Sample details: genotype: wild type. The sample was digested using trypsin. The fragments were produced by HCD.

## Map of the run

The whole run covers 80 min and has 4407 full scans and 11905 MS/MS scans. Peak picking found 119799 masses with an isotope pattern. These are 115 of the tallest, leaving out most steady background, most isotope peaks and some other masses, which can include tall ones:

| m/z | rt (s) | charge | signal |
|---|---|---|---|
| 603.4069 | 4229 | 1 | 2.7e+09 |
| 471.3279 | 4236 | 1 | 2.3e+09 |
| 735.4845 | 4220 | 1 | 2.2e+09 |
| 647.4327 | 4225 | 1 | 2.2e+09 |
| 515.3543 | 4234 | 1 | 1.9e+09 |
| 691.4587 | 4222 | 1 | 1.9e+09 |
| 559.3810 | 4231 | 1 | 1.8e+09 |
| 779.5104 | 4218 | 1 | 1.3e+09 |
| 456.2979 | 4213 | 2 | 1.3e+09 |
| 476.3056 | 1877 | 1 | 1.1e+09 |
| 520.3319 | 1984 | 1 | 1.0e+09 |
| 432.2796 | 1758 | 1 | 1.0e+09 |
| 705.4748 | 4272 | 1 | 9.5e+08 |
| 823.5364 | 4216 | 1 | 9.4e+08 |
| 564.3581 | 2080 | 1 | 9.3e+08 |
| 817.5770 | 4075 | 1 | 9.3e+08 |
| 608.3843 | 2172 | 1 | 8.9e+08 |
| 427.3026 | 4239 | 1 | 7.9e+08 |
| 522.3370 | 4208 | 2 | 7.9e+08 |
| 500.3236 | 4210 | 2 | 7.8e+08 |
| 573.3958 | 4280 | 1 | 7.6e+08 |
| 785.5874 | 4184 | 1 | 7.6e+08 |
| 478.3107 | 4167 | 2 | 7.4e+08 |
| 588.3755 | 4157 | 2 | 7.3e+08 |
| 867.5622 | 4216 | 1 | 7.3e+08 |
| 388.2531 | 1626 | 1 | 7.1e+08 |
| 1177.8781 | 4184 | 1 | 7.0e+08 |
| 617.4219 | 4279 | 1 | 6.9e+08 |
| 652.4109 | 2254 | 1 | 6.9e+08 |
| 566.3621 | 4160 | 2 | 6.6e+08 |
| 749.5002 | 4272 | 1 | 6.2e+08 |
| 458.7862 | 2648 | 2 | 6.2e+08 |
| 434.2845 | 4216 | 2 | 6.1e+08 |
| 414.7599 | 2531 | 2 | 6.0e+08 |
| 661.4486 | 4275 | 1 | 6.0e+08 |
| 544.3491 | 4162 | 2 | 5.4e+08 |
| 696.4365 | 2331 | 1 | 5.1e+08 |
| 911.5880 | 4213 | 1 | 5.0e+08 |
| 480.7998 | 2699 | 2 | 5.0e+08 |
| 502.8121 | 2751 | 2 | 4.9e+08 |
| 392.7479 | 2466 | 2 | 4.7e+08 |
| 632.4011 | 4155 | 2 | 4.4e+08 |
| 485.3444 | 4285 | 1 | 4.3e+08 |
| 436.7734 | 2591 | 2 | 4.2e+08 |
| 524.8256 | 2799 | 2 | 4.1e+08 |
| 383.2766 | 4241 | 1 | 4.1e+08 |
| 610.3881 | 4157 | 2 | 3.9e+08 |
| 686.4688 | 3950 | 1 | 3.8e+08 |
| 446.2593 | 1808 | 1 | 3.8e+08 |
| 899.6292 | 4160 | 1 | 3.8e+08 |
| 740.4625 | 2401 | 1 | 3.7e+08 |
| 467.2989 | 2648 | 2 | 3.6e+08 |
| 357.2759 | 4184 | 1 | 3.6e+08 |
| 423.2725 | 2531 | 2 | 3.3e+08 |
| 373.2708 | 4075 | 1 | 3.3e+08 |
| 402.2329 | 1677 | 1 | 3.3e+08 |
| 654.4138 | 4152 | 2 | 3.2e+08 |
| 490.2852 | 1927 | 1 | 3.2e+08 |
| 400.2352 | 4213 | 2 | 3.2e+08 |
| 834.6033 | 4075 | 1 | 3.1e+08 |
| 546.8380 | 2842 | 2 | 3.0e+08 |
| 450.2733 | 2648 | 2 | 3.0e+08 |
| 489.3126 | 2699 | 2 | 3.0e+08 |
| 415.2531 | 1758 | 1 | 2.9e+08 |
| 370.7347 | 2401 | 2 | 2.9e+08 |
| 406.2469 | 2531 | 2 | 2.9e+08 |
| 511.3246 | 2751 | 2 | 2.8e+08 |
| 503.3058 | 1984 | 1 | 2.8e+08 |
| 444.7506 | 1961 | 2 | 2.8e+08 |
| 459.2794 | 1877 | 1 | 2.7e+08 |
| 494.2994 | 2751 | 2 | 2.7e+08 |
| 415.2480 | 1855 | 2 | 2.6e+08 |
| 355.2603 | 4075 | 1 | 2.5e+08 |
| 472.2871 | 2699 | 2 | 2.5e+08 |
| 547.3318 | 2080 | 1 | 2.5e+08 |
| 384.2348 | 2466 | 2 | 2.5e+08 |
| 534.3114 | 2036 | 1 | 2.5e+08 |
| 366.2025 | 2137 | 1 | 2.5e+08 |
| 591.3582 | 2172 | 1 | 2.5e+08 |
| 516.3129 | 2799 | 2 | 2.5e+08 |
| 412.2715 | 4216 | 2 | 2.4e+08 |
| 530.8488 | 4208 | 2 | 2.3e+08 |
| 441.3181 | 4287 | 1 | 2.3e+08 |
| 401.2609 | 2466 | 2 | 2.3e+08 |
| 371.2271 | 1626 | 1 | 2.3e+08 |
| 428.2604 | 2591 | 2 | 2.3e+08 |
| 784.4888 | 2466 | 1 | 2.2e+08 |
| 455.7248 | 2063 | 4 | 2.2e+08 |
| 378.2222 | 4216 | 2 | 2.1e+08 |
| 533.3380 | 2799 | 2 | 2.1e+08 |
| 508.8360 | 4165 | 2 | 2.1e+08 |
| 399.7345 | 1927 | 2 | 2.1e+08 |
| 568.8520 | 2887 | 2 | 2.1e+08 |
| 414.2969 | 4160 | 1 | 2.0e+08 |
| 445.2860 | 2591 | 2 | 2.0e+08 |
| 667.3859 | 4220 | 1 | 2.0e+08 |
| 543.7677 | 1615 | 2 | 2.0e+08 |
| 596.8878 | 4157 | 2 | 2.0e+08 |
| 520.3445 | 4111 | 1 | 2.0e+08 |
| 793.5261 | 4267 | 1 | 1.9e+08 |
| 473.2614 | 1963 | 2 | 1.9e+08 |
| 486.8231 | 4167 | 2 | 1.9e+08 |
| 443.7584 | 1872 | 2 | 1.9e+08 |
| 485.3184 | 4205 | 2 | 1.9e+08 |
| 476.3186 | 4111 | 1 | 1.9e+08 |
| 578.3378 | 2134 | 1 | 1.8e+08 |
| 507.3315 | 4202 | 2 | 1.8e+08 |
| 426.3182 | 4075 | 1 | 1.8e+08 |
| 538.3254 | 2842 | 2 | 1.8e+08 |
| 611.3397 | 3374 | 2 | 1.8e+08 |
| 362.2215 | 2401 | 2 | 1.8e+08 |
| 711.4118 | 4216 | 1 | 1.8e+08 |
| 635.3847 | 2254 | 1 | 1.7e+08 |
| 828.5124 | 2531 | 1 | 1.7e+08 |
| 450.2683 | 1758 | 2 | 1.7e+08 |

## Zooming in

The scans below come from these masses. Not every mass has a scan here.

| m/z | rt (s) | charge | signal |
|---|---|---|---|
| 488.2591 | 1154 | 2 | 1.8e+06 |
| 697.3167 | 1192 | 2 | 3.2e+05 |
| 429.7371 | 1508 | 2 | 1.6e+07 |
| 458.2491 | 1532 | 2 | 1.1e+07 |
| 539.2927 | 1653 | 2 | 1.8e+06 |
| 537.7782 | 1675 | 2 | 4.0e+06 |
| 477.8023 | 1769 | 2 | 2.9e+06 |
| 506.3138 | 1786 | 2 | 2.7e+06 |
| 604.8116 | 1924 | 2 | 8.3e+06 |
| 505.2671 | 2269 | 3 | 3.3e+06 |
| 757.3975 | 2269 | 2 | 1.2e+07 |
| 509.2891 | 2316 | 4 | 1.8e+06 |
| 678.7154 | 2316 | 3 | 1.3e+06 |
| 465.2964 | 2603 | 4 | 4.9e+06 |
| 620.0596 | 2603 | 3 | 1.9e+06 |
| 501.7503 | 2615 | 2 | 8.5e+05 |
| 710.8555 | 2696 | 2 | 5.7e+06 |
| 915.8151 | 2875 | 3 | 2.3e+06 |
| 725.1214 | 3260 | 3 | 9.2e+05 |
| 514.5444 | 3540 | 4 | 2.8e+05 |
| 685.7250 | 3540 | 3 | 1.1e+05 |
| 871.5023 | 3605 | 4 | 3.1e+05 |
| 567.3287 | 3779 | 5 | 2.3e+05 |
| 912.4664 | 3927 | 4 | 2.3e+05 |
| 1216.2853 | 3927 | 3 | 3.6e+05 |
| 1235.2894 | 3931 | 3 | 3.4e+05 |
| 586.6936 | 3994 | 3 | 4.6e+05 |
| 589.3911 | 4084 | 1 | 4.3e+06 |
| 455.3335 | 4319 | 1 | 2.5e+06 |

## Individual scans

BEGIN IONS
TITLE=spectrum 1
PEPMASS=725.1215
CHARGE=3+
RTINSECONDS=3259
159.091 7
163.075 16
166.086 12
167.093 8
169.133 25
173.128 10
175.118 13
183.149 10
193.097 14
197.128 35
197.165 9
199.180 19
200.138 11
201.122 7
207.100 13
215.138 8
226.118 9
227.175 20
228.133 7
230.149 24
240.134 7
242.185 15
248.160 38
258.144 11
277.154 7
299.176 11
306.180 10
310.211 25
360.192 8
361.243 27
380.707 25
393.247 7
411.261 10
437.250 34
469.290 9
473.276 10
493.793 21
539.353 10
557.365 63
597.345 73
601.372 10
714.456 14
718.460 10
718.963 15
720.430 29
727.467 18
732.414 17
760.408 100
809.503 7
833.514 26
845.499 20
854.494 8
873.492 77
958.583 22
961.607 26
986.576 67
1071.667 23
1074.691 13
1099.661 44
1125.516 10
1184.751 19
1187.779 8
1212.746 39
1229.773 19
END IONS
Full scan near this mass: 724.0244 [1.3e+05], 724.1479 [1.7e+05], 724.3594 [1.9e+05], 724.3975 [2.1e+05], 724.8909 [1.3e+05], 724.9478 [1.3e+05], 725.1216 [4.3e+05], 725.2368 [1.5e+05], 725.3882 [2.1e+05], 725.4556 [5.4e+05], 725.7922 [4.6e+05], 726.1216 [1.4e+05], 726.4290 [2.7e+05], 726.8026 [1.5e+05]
Proposed peptides:
1. (cam)-RALAQYLLLLKLYPVLTK (about even, 60%)
Fragment ions: 248.160 y2, 361.243 y3, 557.365 y5, 720.430 y6, 833.514 y7, 961.607 y8, 1074.691 y9, 1187.779 y10, 469.290 b4, 597.345 b5, 299.176 b5^2, 760.408 b6, 380.707 b6^2, 873.492 b7, 437.250 b7^2, 986.576 b8, 493.793 b8^2, 1099.661 b9, 1212.746 b10, 727.467 b12^2, 230.149 y2-H2O, 539.353 y5-H2O, 718.460 b12-H2O^2, 732.414 a6, 845.499 a7, 958.583 a8, 1071.667 a9, 1184.751 a10, 169.133 PV-CO internal, 197.128 PV internal, 199.180 LL-CO internal, 215.138 LT internal, 227.175 LL internal, 242.185 LK internal, 277.154 YL internal, 310.211 PVL internal, 360.192 YPV internal, 411.261 PVLT internal, 473.276 LYPV internal, 718.963 b12-H2O^2 isotope

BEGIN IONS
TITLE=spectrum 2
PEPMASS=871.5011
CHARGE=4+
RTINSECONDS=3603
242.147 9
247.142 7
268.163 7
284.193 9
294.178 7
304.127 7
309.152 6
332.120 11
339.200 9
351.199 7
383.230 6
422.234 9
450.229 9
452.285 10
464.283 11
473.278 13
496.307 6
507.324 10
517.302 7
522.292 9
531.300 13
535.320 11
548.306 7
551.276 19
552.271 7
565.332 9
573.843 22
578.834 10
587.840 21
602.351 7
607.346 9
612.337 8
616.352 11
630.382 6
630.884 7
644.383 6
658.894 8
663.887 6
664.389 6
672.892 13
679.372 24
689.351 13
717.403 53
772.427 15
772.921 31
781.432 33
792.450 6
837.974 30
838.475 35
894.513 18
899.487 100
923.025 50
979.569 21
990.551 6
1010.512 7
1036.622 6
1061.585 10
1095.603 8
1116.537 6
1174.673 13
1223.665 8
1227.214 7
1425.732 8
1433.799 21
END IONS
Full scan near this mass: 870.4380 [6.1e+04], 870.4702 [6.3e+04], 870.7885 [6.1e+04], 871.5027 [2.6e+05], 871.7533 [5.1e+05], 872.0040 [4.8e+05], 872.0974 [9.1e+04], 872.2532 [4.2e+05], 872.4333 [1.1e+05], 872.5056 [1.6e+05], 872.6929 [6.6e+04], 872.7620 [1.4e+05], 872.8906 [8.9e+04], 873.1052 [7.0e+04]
Proposed peptides:
1. (cam)-VFPPNLEKPTLAIIGLIQPLGAIMPISELQGR (less likely, 30%)
Fragment ions: 473.278 y4, 689.351 y6, 899.487 y8, 1227.214 b23^2, 1061.585 b9-H2O, 531.300 b9-H2O^2

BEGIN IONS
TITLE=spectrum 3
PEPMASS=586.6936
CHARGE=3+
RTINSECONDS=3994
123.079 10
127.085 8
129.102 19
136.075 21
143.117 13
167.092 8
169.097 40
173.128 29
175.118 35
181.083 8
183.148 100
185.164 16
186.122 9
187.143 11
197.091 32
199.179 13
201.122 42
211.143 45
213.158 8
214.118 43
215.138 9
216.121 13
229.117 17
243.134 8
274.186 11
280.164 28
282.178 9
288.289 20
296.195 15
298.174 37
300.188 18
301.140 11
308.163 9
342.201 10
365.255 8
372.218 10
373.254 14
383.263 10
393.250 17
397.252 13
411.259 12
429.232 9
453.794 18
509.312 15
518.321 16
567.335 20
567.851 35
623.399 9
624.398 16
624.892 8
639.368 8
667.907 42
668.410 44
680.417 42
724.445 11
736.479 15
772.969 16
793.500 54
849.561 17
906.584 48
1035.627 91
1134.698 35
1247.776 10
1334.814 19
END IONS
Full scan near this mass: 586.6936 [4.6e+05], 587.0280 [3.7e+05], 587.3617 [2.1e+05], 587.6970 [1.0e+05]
Proposed peptides:
1. VNPLSLVEIILH(cam)VVR (highly likely, 90%)
Fragment ions: 175.118 y1, 274.186 y2, 373.254 y3, 567.335 y4, 680.417 y5, 793.500 y6, 397.252 y6^2, 906.584 y7, 453.794 y7^2, 1035.627 y8, 518.321 y8^2, 1134.698 y9, 567.851 y9^2, 1247.776 y10, 624.398 y10^2, 1334.814 y11, 667.907 y11^2, 724.445 y12^2, 772.969 y13^2, 214.118 b2, 509.312 y8-H2O^2, 197.091 b2-NH3, 186.122 a2, 173.128 LS-CO internal, 183.148 PL-CO internal, 185.164 LV-CO internal, 201.122 LS internal, 211.143 PL internal, 213.158 LV internal, 215.138 EI-CO internal, 229.117 VE internal, 243.134 EI internal, 280.164 PLS-H2O internal, 282.178 SLV-H2O internal, 298.174 PLS internal, 300.188 SLV internal, 342.201 LVE internal, 411.259 PLSL internal, 429.232 SLVE internal, 639.368 PLSLVE internal, 668.410 y11^2 isotope

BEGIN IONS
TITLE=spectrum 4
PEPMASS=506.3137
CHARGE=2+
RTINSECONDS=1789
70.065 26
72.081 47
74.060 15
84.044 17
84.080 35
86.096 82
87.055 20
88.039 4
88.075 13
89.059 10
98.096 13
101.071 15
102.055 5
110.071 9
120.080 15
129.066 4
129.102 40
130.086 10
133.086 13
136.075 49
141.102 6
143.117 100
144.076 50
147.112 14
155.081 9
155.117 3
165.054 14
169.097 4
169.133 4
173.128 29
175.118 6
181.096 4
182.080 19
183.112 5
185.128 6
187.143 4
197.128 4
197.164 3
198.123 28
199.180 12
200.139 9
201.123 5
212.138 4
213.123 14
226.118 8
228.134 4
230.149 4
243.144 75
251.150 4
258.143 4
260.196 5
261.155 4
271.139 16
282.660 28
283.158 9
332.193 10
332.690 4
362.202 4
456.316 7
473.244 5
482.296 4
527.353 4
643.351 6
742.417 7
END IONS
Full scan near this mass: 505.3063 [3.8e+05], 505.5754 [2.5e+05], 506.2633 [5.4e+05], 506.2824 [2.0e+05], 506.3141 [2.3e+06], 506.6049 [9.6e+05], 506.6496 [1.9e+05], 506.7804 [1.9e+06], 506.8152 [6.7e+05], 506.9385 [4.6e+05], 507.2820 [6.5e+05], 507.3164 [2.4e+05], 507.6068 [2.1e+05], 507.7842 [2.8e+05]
Proposed peptides:
1. (cam)-LSQVAPVLK (less likely, 25%)
Fragment ions: 147.112 y1, 260.196 y2, 456.316 y4, 527.353 y5, 258.143 b2, 129.102 y1-H2O, 130.086 y1-NH3, 143.117 a1, 230.149 a2, 70.065 imm. P, 72.081 imm. V, 84.044 imm. Q-NH3, 84.080 imm. K-NH3, 86.096 imm. L/I, 101.071 imm. Q

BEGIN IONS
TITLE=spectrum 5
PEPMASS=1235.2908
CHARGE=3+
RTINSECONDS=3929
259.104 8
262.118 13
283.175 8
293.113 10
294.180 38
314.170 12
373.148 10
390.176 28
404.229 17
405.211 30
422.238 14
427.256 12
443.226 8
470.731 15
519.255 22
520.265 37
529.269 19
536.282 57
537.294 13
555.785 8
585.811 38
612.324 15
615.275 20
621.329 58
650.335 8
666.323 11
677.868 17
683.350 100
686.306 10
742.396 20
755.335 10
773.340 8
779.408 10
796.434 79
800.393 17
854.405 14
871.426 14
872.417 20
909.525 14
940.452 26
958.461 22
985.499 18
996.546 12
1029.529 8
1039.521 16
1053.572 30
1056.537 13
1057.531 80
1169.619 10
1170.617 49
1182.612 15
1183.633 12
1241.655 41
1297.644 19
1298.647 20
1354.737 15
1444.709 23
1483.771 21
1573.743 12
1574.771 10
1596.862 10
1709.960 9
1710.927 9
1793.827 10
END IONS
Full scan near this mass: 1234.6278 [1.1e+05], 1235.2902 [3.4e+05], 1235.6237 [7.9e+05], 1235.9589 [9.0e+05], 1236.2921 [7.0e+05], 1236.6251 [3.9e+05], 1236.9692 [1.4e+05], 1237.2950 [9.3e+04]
Proposed peptides:
1. (cam)-KPPTFGDASVIALELLNSGYEFDEGSIIFNQFK (more likely than not, 70%)
Fragment ions: 294.180 y2, 422.238 y3, 536.282 y4, 683.350 y5, 796.434 y6, 909.525 y7, 996.546 y8, 1053.572 y9, 1182.612 y10, 1297.644 y11, 1444.709 y12, 1573.743 y13, 1793.827 y15, 283.175 b2, 800.393 b7, 871.426 b8, 958.461 b9, 1057.531 b10, 529.269 b10^2, 1170.617 b11, 585.811 b11^2, 1241.655 b12, 621.329 b12^2, 1354.737 b13, 677.868 b13^2, 1483.771 b14, 742.396 b14^2, 1596.862 b15, 1709.960 b16, 404.229 y3-H2O, 405.211 y3-NH3, 519.255 y4-NH3, 666.323 y5-NH3, 779.408 y6-NH3, 854.405 b8-NH3, 940.452 b9-H2O, 470.731 b9-H2O^2, 1039.521 b10-H2O, 520.265 b10-H2O^2, 612.324 b12-H2O^2, 1029.529 a10, 259.104 NSG internal, 262.118 FN internal, 293.113 YE internal, 314.170 ALE internal, 390.176 FNQ internal, 427.256 IALE internal, 443.226 PPTF internal, 615.275 PPTFGD internal, 1298.647 y11 isotope

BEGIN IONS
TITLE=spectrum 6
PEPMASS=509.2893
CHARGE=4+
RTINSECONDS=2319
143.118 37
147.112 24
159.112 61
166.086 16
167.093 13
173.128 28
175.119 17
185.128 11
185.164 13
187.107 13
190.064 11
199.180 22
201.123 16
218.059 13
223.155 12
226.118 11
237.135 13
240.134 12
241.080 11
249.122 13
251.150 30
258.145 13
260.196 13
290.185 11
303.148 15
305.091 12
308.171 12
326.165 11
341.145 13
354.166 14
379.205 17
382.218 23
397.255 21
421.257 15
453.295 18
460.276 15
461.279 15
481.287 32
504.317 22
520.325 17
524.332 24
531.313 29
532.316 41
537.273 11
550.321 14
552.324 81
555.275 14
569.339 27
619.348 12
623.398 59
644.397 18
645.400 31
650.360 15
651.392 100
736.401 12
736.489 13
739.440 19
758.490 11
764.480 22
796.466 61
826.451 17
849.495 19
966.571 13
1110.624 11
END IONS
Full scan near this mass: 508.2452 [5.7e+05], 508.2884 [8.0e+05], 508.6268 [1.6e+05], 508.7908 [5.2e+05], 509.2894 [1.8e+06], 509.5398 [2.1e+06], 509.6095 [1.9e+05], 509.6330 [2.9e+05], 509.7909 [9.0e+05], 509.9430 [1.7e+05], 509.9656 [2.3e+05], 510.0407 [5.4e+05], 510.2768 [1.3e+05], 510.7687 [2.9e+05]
Proposed peptides:
1. RPQVAVIC(cam)GSGLGGLTAHLK (almost certain, 99%)
Fragment ions: 147.112 y1, 260.196 y2, 397.255 y3, 569.339 y5, 739.440 y7, 796.466 y8, 966.571 y10, 1110.624 y12, 382.218 b3, 481.287 b4, 552.324 b5, 651.392 b6, 764.480 b7, 237.135 b2-NH3, 453.295 a4, 524.332 a5, 623.398 a6, 240.134 SGL-H2O internal, 258.145 SGL internal, 305.091 C(cam)GS internal

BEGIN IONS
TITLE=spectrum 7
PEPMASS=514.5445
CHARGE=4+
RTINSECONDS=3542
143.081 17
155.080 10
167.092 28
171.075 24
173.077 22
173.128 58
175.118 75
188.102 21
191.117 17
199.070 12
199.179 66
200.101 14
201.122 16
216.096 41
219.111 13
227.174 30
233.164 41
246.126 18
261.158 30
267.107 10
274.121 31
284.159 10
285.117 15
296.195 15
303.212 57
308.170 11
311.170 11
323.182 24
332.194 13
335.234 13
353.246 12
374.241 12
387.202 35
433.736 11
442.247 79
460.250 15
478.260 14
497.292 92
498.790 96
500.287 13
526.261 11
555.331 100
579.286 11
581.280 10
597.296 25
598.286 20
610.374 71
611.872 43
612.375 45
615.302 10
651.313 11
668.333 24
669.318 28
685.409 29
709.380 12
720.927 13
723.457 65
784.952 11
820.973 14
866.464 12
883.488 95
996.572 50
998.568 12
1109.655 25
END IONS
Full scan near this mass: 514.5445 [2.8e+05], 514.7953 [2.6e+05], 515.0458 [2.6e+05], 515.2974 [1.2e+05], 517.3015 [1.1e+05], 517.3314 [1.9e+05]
Proposed peptides:
1. NTSLAGAAFLLLC(cam)LLH(cam)KR (highly likely, 90%)
Fragment ions: 175.118 y1, 303.212 y2, 497.292 y3, 610.374 y4, 723.457 y5, 883.488 y6, 442.247 y6^2, 996.572 y7, 498.790 y7^2, 1109.655 y8, 555.331 y8^2, 611.872 y9^2, 685.409 y10^2, 720.927 y11^2, 784.952 y13^2, 216.096 b2, 615.302 b7, 866.464 y6-NH3, 433.736 y6-NH3^2, 199.070 b2-NH3, 285.117 b3-H2O, 526.261 b6-H2O, 597.296 b7-H2O, 668.333 b8-H2O, 669.318 b8-NH3, 188.102 a2, 143.081 AA internal, 173.128 SL-CO internal, 191.117 AF-CO internal, 199.179 LL-CO internal, 200.101 AGA internal, 201.122 SL internal, 219.111 AF internal, 227.174 LL internal, 233.164 FL-CO internal, 246.126 LC(cam)-CO internal, 261.158 FL internal, 274.121 LC(cam) internal, 308.170 LH(cam) internal, 323.182 H(cam)K internal, 332.194 AFL internal, 374.241 FLL internal, 387.202 LLC(cam) internal, 500.287 LLLC(cam) internal, 581.280 C(cam)LLH(cam) internal, 612.375 y9^2 isotope

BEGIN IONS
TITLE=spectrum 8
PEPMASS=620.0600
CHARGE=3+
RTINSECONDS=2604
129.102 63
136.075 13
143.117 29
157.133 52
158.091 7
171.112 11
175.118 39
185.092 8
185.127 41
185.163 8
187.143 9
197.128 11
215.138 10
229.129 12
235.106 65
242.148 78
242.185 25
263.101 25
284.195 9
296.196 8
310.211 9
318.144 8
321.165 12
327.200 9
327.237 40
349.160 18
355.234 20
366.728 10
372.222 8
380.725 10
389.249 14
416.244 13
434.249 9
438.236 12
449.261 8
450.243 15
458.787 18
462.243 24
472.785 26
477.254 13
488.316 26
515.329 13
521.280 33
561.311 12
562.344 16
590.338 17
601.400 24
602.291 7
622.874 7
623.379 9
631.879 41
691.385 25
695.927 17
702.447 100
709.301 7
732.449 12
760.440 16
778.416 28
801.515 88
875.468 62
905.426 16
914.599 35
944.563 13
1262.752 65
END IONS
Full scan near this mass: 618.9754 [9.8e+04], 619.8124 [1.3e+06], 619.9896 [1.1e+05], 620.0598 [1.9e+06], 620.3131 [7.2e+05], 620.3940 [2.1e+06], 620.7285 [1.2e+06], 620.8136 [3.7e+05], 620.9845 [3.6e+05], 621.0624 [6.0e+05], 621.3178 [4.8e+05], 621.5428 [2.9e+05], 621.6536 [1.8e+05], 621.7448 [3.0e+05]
Proposed peptides:
1. LAGLLKPGGHLVTLVTLR (almost certain, 99%)
Fragment ions: 175.118 y1, 389.249 y3, 488.316 y4, 601.400 y5, 702.447 y6, 801.515 y7, 914.599 y8, 1262.752 y12, 631.879 y12^2, 695.927 y13^2, 185.127 b2, 242.148 b3, 355.234 b4, 944.563 b10, 472.785 b10^2, 158.091 y1-NH3, 372.222 y3-NH3, 622.874 y12-H2O^2, 157.133 a2, 327.237 a4, 143.117 GL-CO internal, 171.112 GL internal, 187.143 TL-CO internal, 197.128 TL-H2O internal, 215.138 TL internal, 242.185 LK internal, 284.195 GLL internal, 349.160 PGGH internal, 462.243 PGGHL internal, 561.311 PGGHLV internal, 623.379 y12-H2O^2 isotope

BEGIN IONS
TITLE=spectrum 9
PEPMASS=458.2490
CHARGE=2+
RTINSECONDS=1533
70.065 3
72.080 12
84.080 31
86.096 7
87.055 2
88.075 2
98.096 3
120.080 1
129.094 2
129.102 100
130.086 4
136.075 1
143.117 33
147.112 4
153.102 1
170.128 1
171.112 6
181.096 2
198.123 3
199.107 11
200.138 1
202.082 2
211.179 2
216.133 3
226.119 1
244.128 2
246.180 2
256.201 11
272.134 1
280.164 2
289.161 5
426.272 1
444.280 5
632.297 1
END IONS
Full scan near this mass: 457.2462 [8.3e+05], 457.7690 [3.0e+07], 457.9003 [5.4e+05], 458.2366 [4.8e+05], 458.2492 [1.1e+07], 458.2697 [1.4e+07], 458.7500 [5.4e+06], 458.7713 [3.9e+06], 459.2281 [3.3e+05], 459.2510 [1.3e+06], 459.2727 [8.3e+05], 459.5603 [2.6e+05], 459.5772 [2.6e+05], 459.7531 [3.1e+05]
Proposed peptides:
1. (cam)-LLEVDNR (less likely, 35%)
Fragment ions: 289.161 y2, 632.297 y5, 171.112 b1, 272.134 y2-NH3, 143.117 a1, 256.201 a2, 72.080 imm. V, 86.096 imm. L/I, 87.055 imm. N

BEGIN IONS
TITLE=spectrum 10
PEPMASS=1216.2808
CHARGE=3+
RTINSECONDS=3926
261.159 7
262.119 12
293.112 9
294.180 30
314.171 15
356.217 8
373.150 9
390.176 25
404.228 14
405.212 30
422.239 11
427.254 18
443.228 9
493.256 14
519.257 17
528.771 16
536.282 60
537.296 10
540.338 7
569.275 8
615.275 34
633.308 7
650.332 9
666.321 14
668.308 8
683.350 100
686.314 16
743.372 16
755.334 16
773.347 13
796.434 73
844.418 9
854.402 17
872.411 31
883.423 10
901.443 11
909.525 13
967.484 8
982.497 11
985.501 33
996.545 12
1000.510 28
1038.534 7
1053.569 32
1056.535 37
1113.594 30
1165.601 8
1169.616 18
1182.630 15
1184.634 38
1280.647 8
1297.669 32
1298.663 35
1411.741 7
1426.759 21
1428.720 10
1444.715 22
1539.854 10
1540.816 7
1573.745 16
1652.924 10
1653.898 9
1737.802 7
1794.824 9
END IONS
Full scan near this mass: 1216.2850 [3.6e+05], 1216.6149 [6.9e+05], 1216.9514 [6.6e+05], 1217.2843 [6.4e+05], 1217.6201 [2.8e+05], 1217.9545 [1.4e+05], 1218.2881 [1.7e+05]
Proposed peptides:
1. KPPTFGDASVIALELLNSGYEFDEGSIIFNQFK (almost certain, 99%)
Fragment ions: 294.180 y2, 422.239 y3, 536.282 y4, 683.350 y5, 796.434 y6, 909.525 y7, 996.545 y8, 1053.569 y9, 1182.630 y10, 1444.715 y12, 1573.745 y13, 743.372 b7, 901.443 b9, 1000.510 b10, 1113.594 b11, 1184.634 b12, 1426.759 b14, 1539.854 b15, 1652.924 b16, 404.228 y3-H2O, 405.212 y3-NH3, 519.257 y4-NH3, 666.321 y5-NH3, 1165.601 y10-NH3, 883.423 b9-H2O, 982.497 b10-H2O, 261.159 IF internal, 262.119 FN internal, 293.112 YE internal, 314.171 ALE internal, 356.217 LEL internal, 390.176 FNQ internal, 427.254 IALE internal, 443.228 PPTF internal, 615.275 PPTFGD internal

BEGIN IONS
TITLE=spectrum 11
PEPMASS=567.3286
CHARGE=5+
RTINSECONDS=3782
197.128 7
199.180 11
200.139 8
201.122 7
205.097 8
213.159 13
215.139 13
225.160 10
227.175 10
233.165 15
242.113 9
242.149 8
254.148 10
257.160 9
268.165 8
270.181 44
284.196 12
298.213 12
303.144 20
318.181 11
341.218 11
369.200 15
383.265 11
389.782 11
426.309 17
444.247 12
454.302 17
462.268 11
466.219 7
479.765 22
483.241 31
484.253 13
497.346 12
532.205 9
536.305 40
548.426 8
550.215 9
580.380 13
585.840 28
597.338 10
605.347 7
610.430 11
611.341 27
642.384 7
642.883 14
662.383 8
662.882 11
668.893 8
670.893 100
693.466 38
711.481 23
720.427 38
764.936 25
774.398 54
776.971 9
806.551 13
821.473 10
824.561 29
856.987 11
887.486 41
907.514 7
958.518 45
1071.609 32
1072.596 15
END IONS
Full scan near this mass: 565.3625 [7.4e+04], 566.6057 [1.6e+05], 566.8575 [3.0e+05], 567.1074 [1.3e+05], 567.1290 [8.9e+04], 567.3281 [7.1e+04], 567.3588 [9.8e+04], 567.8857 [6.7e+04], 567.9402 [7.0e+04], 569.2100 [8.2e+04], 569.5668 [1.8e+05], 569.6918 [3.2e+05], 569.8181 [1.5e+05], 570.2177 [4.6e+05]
Proposed peptides:
1. LFGLTTILSATALGFLAHKRGLFVHF via the M+2 peak (highly likely, 90%)
Fragment ions: 303.144 y2, 662.882 y11^2, 764.936 y13^2, 821.473 y14^2, 856.987 y15^2, 907.514 y16^2, 605.347 y16^3, 318.181 b3, 233.165 a2

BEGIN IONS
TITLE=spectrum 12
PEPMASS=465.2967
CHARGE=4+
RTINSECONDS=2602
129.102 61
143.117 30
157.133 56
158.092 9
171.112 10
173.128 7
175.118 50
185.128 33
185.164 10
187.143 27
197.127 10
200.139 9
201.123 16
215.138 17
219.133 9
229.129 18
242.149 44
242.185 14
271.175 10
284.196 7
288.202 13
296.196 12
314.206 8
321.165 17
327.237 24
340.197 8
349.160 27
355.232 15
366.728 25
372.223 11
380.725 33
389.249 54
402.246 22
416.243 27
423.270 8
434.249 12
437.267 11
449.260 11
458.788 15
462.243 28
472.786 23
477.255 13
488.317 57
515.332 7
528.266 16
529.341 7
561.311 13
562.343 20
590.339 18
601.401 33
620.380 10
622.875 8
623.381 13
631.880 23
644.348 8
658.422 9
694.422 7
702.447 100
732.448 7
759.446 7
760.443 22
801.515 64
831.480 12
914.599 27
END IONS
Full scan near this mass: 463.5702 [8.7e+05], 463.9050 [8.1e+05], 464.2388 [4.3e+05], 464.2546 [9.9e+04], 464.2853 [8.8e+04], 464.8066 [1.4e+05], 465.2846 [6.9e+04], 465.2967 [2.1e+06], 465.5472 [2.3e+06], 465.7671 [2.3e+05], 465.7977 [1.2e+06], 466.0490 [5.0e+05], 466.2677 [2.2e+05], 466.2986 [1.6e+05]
The same neutral mass as scan 8, at another charge and at about the same time. The peaks in common include that scan's y1, y3, y4, y5, y6, y7, y8 and y12^2.
Proposed peptides:
1. LAGLLKPGGHLVTLVTLR (almost certain, 99%)
Fragment ions: 175.118 y1, 288.202 y2, 389.249 y3, 488.317 y4, 601.401 y5, 702.447 y6, 801.515 y7, 914.599 y8, 631.880 y12^2, 185.128 b2, 242.149 b3, 355.232 b4, 472.786 b10^2, 158.092 y1-NH3, 271.175 y2-NH3, 372.223 y3-NH3, 622.875 y12-H2O^2, 620.380 b13-H2O^2, 157.133 a2, 327.237 a4, 143.117 GL-CO internal, 171.112 GL internal, 173.128 VT-CO internal, 187.143 TL-CO internal, 197.127 TL-H2O internal, 201.123 VT internal, 215.138 TL internal, 242.185 LK internal, 284.196 GLL internal, 296.196 LVT-H2O internal, 314.206 LVT internal, 340.197 KPGG internal, 349.160 PGGH internal, 462.243 PGGHL internal, 561.311 PGGHLV internal

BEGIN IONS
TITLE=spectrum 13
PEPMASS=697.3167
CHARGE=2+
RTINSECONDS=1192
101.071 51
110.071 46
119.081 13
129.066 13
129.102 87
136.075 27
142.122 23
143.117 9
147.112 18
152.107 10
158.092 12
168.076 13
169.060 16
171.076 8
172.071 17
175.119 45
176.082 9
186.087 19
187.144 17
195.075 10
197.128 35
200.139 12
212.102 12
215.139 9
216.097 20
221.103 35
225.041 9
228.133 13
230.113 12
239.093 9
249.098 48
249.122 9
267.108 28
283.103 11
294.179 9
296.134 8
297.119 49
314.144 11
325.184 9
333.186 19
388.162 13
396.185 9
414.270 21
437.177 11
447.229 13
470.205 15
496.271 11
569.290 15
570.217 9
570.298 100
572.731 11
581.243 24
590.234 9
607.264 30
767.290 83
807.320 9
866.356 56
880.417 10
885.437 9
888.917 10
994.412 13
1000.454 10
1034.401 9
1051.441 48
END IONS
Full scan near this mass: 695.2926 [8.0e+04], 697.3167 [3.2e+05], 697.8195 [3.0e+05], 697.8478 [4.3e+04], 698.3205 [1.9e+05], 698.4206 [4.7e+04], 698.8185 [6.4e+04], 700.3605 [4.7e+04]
Proposed peptides:
1. LTQGQVC(cam)C(cam)NGTR (almost certain, 99%)
Fragment ions: 175.119 y1, 333.186 y3, 447.229 y4, 607.264 y5, 767.290 y6, 866.356 y7, 994.412 y8, 1051.441 y9, 215.139 b2, 158.092 y1-NH3, 590.234 y5-NH3, 1034.401 y9-NH3, 581.243 y10-H2O^2, 197.128 b2-H2O, 325.184 b3-H2O, 187.144 a2, 314.144 QGQ internal, 388.162 QVC(cam) internal, 101.071 imm. Q

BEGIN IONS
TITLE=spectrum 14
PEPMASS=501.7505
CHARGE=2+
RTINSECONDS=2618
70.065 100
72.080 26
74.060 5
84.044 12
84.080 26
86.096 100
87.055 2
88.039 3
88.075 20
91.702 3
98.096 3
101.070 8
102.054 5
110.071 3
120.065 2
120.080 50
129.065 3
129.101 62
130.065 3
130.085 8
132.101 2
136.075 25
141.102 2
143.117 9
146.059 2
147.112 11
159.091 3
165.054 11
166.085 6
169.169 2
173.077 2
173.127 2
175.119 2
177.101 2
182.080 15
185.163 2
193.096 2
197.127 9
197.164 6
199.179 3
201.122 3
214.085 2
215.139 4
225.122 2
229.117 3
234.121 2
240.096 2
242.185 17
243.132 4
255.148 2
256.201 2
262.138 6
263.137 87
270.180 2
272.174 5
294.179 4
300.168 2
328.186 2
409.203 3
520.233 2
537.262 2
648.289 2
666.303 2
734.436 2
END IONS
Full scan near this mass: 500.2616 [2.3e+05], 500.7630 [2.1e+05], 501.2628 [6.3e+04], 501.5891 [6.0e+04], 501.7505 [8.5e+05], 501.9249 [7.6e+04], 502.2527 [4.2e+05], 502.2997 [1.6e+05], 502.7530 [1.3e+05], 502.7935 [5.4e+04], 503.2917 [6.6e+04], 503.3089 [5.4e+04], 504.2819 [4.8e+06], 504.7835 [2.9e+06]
Proposed peptides: no confident match

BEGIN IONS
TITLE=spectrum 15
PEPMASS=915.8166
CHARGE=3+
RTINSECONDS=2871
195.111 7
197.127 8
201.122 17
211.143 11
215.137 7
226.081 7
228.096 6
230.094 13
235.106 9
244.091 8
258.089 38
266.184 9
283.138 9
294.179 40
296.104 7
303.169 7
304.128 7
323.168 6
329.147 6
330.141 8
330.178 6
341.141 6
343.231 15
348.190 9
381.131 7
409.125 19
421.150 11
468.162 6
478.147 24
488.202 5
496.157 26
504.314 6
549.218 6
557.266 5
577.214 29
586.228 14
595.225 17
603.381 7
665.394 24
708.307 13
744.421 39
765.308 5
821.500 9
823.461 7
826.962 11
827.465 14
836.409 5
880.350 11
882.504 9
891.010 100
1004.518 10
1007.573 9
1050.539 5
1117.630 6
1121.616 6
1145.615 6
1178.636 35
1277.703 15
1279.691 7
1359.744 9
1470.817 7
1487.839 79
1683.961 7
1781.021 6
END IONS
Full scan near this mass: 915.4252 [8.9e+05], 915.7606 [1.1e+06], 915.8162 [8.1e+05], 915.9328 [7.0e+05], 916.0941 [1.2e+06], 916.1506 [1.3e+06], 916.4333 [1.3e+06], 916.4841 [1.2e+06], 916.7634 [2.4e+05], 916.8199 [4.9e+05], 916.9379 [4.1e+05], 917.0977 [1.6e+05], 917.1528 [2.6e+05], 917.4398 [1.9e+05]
Proposed peptides:
1. SLFSSAENEPPVPLVGNWRPPQPVK (almost certain, 99%)
Fragment ions: 343.231 y3, 665.394 y6, 821.500 y7, 1007.573 y8, 1121.616 y9, 1178.636 y10, 1277.703 y11, 1487.839 y13, 744.421 y13^2, 1683.961 y15, 1781.021 y16, 891.010 y16^2, 201.122 b2, 348.190 b3, 1470.817 y13-NH3, 882.504 y16-NH3^2, 330.178 b3-H2O, 195.111 PP internal, 197.127 PV internal, 211.143 PL internal, 226.081 EN-H2O internal, 235.106 FS internal, 244.091 EN internal, 294.179 PPV internal, 323.168 PPQ internal, 341.141 NEP internal, 504.314 PPVPL internal, 603.381 PPVPLV internal

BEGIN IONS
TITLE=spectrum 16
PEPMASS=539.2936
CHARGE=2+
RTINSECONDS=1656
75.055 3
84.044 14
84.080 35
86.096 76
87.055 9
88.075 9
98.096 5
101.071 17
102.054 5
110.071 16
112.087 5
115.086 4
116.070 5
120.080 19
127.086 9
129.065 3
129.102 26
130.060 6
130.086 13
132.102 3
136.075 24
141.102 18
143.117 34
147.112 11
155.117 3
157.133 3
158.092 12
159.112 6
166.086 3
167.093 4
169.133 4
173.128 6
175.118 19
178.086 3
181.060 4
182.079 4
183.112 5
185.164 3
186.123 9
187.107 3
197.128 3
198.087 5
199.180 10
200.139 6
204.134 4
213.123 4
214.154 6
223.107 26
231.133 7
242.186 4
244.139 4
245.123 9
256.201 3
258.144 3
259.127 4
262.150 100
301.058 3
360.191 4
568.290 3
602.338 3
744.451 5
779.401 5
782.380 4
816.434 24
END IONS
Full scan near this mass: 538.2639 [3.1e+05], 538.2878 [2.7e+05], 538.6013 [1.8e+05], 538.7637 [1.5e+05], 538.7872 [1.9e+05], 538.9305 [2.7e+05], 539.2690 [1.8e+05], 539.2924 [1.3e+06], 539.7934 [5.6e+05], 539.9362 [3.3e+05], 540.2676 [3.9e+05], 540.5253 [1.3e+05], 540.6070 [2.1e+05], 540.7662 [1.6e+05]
Proposed peptides: not identified

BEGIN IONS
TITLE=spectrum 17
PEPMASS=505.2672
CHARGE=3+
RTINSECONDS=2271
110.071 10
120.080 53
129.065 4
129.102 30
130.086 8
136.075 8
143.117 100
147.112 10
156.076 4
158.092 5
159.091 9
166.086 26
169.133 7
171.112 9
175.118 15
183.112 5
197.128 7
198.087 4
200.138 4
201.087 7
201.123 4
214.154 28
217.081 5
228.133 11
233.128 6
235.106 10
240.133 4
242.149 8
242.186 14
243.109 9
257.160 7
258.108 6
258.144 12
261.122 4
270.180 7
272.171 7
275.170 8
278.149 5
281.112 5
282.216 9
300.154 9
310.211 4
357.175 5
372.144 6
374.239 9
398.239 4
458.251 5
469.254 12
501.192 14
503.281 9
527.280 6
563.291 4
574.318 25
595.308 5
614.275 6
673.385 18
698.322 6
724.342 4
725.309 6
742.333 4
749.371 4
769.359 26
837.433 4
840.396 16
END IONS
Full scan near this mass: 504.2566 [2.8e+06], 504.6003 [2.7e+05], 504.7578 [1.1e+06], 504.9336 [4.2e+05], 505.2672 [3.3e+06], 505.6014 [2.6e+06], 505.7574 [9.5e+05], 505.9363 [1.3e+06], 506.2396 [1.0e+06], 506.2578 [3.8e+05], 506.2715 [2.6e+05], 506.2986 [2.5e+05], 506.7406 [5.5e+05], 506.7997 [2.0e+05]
Proposed peptides:
1. (cam)-ANEELAGVVAEVQK (highly likely, 90%)
Fragment ions: 147.112 y1, 275.170 y2, 374.239 y3, 503.281 y4, 574.318 y5, 673.385 y6, 129.065 b1, 243.109 b2, 501.192 b4, 614.275 b5, 742.333 b7, 129.102 y1-H2O, 130.086 y1-NH3, 257.160 y2-H2O, 258.144 y2-NH3, 725.309 b7-NH3, 228.133 AGV internal, 242.149 LAG internal, 270.180 VVA internal, 300.154 VAE internal, 357.175 EVQ internal

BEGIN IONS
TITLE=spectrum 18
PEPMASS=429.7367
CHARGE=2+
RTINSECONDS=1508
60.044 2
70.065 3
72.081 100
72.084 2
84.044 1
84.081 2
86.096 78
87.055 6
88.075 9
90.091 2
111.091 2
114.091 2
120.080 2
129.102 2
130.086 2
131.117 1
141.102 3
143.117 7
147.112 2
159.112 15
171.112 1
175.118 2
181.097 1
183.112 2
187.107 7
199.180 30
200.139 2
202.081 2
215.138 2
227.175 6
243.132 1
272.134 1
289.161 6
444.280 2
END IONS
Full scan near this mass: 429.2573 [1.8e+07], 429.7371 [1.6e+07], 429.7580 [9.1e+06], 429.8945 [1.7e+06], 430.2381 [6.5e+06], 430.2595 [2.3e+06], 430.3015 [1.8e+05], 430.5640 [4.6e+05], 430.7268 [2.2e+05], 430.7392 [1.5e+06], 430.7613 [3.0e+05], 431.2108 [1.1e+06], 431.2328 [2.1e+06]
Proposed peptides:
1. LLEVDNR (more likely than not, 75%)
Fragment ions: 175.118 y1, 289.161 y2, 227.175 b2, 272.134 y2-NH3, 199.180 a2, 215.138 LE-CO internal, 243.132 LE internal, 72.081 imm. V, 84.044 imm. E-H2O, 86.096 imm. L/I, 87.055 imm. N

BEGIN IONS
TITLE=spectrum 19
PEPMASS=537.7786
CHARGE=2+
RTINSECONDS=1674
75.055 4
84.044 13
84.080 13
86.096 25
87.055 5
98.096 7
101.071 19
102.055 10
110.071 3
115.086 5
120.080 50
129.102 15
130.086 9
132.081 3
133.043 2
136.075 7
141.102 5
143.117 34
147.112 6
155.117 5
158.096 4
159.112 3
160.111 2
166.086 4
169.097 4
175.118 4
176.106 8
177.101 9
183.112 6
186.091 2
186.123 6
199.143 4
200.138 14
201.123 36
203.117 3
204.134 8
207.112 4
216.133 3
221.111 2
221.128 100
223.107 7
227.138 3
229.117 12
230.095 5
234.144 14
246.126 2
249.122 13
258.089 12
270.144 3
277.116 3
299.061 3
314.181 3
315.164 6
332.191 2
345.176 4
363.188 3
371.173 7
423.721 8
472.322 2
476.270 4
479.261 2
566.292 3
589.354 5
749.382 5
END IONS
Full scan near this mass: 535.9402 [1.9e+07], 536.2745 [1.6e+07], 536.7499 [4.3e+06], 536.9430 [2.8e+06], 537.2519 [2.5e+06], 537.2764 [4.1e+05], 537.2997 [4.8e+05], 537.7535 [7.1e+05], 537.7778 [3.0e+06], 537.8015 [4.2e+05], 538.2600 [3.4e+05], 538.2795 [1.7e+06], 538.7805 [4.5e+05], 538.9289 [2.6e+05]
Proposed peptides:
1. VEPC(cam)IIESK (almost certain, 99%)
Fragment ions: 147.112 y1, 234.144 y2, 363.188 y3, 476.270 y4, 589.354 y5, 749.382 y6, 423.721 y7^2, 229.117 b2, 129.102 y1-H2O, 130.086 y1-NH3, 216.133 y2-H2O, 345.176 y3-H2O, 201.123 a2, 371.173 PC(cam)I internal, 84.044 imm. E-H2O, 84.080 imm. K-NH3, 86.096 imm. L/I, 102.055 imm. E, 133.043 imm. C(cam)

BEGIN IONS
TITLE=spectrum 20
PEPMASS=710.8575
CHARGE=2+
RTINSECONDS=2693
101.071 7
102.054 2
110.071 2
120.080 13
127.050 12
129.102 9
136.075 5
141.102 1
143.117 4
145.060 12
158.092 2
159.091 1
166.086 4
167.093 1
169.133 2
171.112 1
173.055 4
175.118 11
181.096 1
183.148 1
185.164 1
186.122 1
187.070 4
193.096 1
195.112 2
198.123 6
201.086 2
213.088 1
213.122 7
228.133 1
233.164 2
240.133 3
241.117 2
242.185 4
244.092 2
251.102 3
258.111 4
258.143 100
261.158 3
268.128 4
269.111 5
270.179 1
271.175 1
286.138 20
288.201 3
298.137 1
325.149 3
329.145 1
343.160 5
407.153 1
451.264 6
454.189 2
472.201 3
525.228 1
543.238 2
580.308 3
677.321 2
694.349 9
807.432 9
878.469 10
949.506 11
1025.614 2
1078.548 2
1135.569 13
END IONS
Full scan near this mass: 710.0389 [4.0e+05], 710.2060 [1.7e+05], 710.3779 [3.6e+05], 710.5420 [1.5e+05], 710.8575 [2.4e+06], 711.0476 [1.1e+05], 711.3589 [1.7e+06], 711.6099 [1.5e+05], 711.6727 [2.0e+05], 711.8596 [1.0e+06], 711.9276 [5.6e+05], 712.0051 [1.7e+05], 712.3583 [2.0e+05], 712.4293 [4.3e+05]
Proposed peptides:
1. (cam)-DLGEAALNEYLR (more likely than not, 70%)
2. D(cam)LGEAALNEYLR (less likely, 15%)
Same sequence; the site is what is uncertain.
Fragment ions, taking the likeliest candidate: 175.118 y1, 288.201 y2, 451.264 y3, 580.308 y4, 694.349 y5, 807.432 y6, 878.469 y7, 949.506 y8, 1078.548 y9, 1135.569 y10, 173.055 b1, 286.138 b2, 343.160 b3, 472.201 b4, 543.238 b5, 158.092 y1-NH3, 271.175 y2-NH3, 677.321 y5-NH3, 268.128 b2-H2O, 325.149 b3-H2O, 454.189 b4-H2O, 525.228 b5-H2O, 145.060 a1, 258.143 a2, 143.117 LG-CO internal, 171.112 LG internal, 187.070 GE internal, 201.086 EA internal, 228.133 LN internal, 244.092 NE internal, 329.145 GEAA internal, 407.153 NEY internal, 102.054 imm. E, 136.075 imm. Y

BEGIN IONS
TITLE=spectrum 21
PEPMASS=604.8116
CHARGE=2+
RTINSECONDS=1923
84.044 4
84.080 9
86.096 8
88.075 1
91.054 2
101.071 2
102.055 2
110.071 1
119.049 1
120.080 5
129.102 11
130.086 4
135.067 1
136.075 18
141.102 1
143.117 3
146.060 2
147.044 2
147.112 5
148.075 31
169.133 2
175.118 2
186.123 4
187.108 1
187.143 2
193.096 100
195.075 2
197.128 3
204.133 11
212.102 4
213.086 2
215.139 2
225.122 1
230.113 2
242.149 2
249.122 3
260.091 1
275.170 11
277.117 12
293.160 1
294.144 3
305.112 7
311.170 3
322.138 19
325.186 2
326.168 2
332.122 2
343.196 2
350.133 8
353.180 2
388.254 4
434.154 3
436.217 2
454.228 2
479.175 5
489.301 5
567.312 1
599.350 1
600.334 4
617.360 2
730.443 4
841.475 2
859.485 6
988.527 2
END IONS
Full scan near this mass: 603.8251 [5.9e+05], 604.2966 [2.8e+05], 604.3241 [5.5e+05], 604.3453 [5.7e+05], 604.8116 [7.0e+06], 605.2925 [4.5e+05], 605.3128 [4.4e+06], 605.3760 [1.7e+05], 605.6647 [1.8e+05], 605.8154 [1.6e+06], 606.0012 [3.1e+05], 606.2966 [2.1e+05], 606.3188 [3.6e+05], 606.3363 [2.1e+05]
Proposed peptides:
1. (cam)-YEELQTLAGK (highly likely, 85%)
Fragment ions: 147.112 y1, 204.133 y2, 275.170 y3, 388.254 y4, 489.301 y5, 617.360 y6, 730.443 y7, 859.485 y8, 988.527 y9, 350.133 b2, 479.175 b3, 129.102 y1-H2O, 130.086 y1-NH3, 186.123 y2-H2O, 187.108 y2-NH3, 599.350 y6-H2O, 600.334 y6-NH3, 841.475 y8-H2O, 332.122 b2-H2O, 193.096 a1, 322.138 a2, 187.143 TL-CO internal, 197.128 TL-H2O internal, 212.102 QT-H2O internal, 215.139 TL internal, 230.113 QT internal, 242.149 LQ internal, 325.186 LQT-H2O internal, 343.196 LQT internal, 84.044 imm. E-H2O, 84.080 imm. K-NH3, 86.096 imm. L/I, 101.071 imm. Q, 102.055 imm. E, 136.075 imm. Y

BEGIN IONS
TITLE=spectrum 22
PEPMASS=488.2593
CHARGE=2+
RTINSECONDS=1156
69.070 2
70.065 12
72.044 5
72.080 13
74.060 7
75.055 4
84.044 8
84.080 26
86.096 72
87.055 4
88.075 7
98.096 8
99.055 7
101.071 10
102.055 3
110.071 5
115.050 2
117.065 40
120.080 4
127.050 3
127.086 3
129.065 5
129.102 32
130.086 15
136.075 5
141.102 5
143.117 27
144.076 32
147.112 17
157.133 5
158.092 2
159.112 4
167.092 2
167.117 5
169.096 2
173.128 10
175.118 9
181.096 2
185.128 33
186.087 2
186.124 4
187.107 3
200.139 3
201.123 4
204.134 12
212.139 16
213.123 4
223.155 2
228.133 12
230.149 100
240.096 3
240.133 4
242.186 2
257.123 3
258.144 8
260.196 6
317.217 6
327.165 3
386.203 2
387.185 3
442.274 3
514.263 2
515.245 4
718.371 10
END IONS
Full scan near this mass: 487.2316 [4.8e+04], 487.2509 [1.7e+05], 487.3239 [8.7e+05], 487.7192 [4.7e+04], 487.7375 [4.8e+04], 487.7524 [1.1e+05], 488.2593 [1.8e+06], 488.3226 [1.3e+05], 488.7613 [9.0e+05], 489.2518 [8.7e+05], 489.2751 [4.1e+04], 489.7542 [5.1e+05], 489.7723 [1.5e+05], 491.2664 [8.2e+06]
Proposed peptides: none found

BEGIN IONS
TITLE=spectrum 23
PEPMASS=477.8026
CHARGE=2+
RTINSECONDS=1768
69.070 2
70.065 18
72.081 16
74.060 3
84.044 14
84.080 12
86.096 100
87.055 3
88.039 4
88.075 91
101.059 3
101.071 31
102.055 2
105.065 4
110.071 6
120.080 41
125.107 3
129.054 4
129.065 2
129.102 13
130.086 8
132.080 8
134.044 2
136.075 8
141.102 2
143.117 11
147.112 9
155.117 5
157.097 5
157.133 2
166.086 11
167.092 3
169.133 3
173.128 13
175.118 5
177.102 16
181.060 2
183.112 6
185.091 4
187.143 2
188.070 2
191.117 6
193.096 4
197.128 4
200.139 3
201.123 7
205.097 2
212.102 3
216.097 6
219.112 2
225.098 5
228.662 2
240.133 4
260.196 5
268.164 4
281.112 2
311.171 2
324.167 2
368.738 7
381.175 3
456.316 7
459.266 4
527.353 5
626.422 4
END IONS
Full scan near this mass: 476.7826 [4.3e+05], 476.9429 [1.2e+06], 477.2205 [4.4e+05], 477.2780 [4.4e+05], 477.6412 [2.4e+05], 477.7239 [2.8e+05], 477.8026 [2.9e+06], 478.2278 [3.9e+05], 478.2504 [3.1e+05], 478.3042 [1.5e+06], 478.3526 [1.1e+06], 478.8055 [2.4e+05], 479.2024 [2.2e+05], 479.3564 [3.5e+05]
Proposed peptides:
1. LSQVAPVLK (almost certain, 98%)
Fragment ions: 147.112 y1, 260.196 y2, 456.316 y4, 228.662 y4^2, 527.353 y5, 626.422 y6, 201.123 b2, 129.102 y1-H2O, 130.086 y1-NH3, 183.112 b2-H2O, 311.171 b3-H2O, 173.128 a2, 268.164 VAP internal, 70.065 imm. P, 72.081 imm. V, 84.044 imm. Q-NH3, 84.080 imm. K-NH3, 86.096 imm. L/I, 101.071 imm. Q

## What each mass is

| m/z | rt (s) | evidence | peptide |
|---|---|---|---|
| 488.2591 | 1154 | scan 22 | unknown |
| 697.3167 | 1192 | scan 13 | LTQGQVC(cam)C(cam)NGTR |
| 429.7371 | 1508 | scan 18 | LLEVDNR (uncertain) |
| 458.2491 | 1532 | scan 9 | (cam)-LLEVDNR (only a guess) |
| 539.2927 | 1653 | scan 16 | unknown |
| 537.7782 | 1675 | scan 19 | VEPC(cam)IIESK |
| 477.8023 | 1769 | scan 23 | LSQVAPVLK |
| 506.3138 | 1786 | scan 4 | (cam)-LSQVAPVLK (only a guess) |
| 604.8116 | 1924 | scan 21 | (cam)-YEELQTLAGK |
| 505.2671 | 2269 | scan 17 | (cam)-ANEELAGVVAEVQK |
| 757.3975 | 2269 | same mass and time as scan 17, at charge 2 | (cam)-ANEELAGVVAEVQK |
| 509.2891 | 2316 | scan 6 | RPQVAVIC(cam)GSGLGGLTAHLK |
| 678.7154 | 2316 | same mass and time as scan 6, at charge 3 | RPQVAVIC(cam)GSGLGGLTAHLK |
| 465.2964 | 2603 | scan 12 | LAGLLKPGGHLVTLVTLR |
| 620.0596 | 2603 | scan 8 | LAGLLKPGGHLVTLVTLR |
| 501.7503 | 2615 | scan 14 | unknown |
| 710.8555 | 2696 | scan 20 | (cam)-DLGEAALNEYLR (site uncertain) |
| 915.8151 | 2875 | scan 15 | SLFSSAENEPPVPLVGNWRPPQPVK |
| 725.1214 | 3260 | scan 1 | (cam)-RALAQYLLLLKLYPVLTK (uncertain) |
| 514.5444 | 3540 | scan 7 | NTSLAGAAFLLLC(cam)LLH(cam)KR |
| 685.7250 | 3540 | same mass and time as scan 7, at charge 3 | NTSLAGAAFLLLC(cam)LLH(cam)KR |
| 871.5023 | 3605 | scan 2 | (cam)-VFPPNLEKPTLAIIGLIQPLGAIMPISELQGR (only a guess) |
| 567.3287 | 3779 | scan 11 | LFGLTTILSATALGFLAHKRGLFVHF via the M+2 peak |
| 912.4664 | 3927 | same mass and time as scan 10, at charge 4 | KPPTFGDASVIALELLNSGYEFDEGSIIFNQFK |
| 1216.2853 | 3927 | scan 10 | KPPTFGDASVIALELLNSGYEFDEGSIIFNQFK |
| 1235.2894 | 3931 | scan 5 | (cam)-KPPTFGDASVIALELLNSGYEFDEGSIIFNQFK (uncertain) |
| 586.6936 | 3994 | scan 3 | VNPLSLVEIILH(cam)VVR |
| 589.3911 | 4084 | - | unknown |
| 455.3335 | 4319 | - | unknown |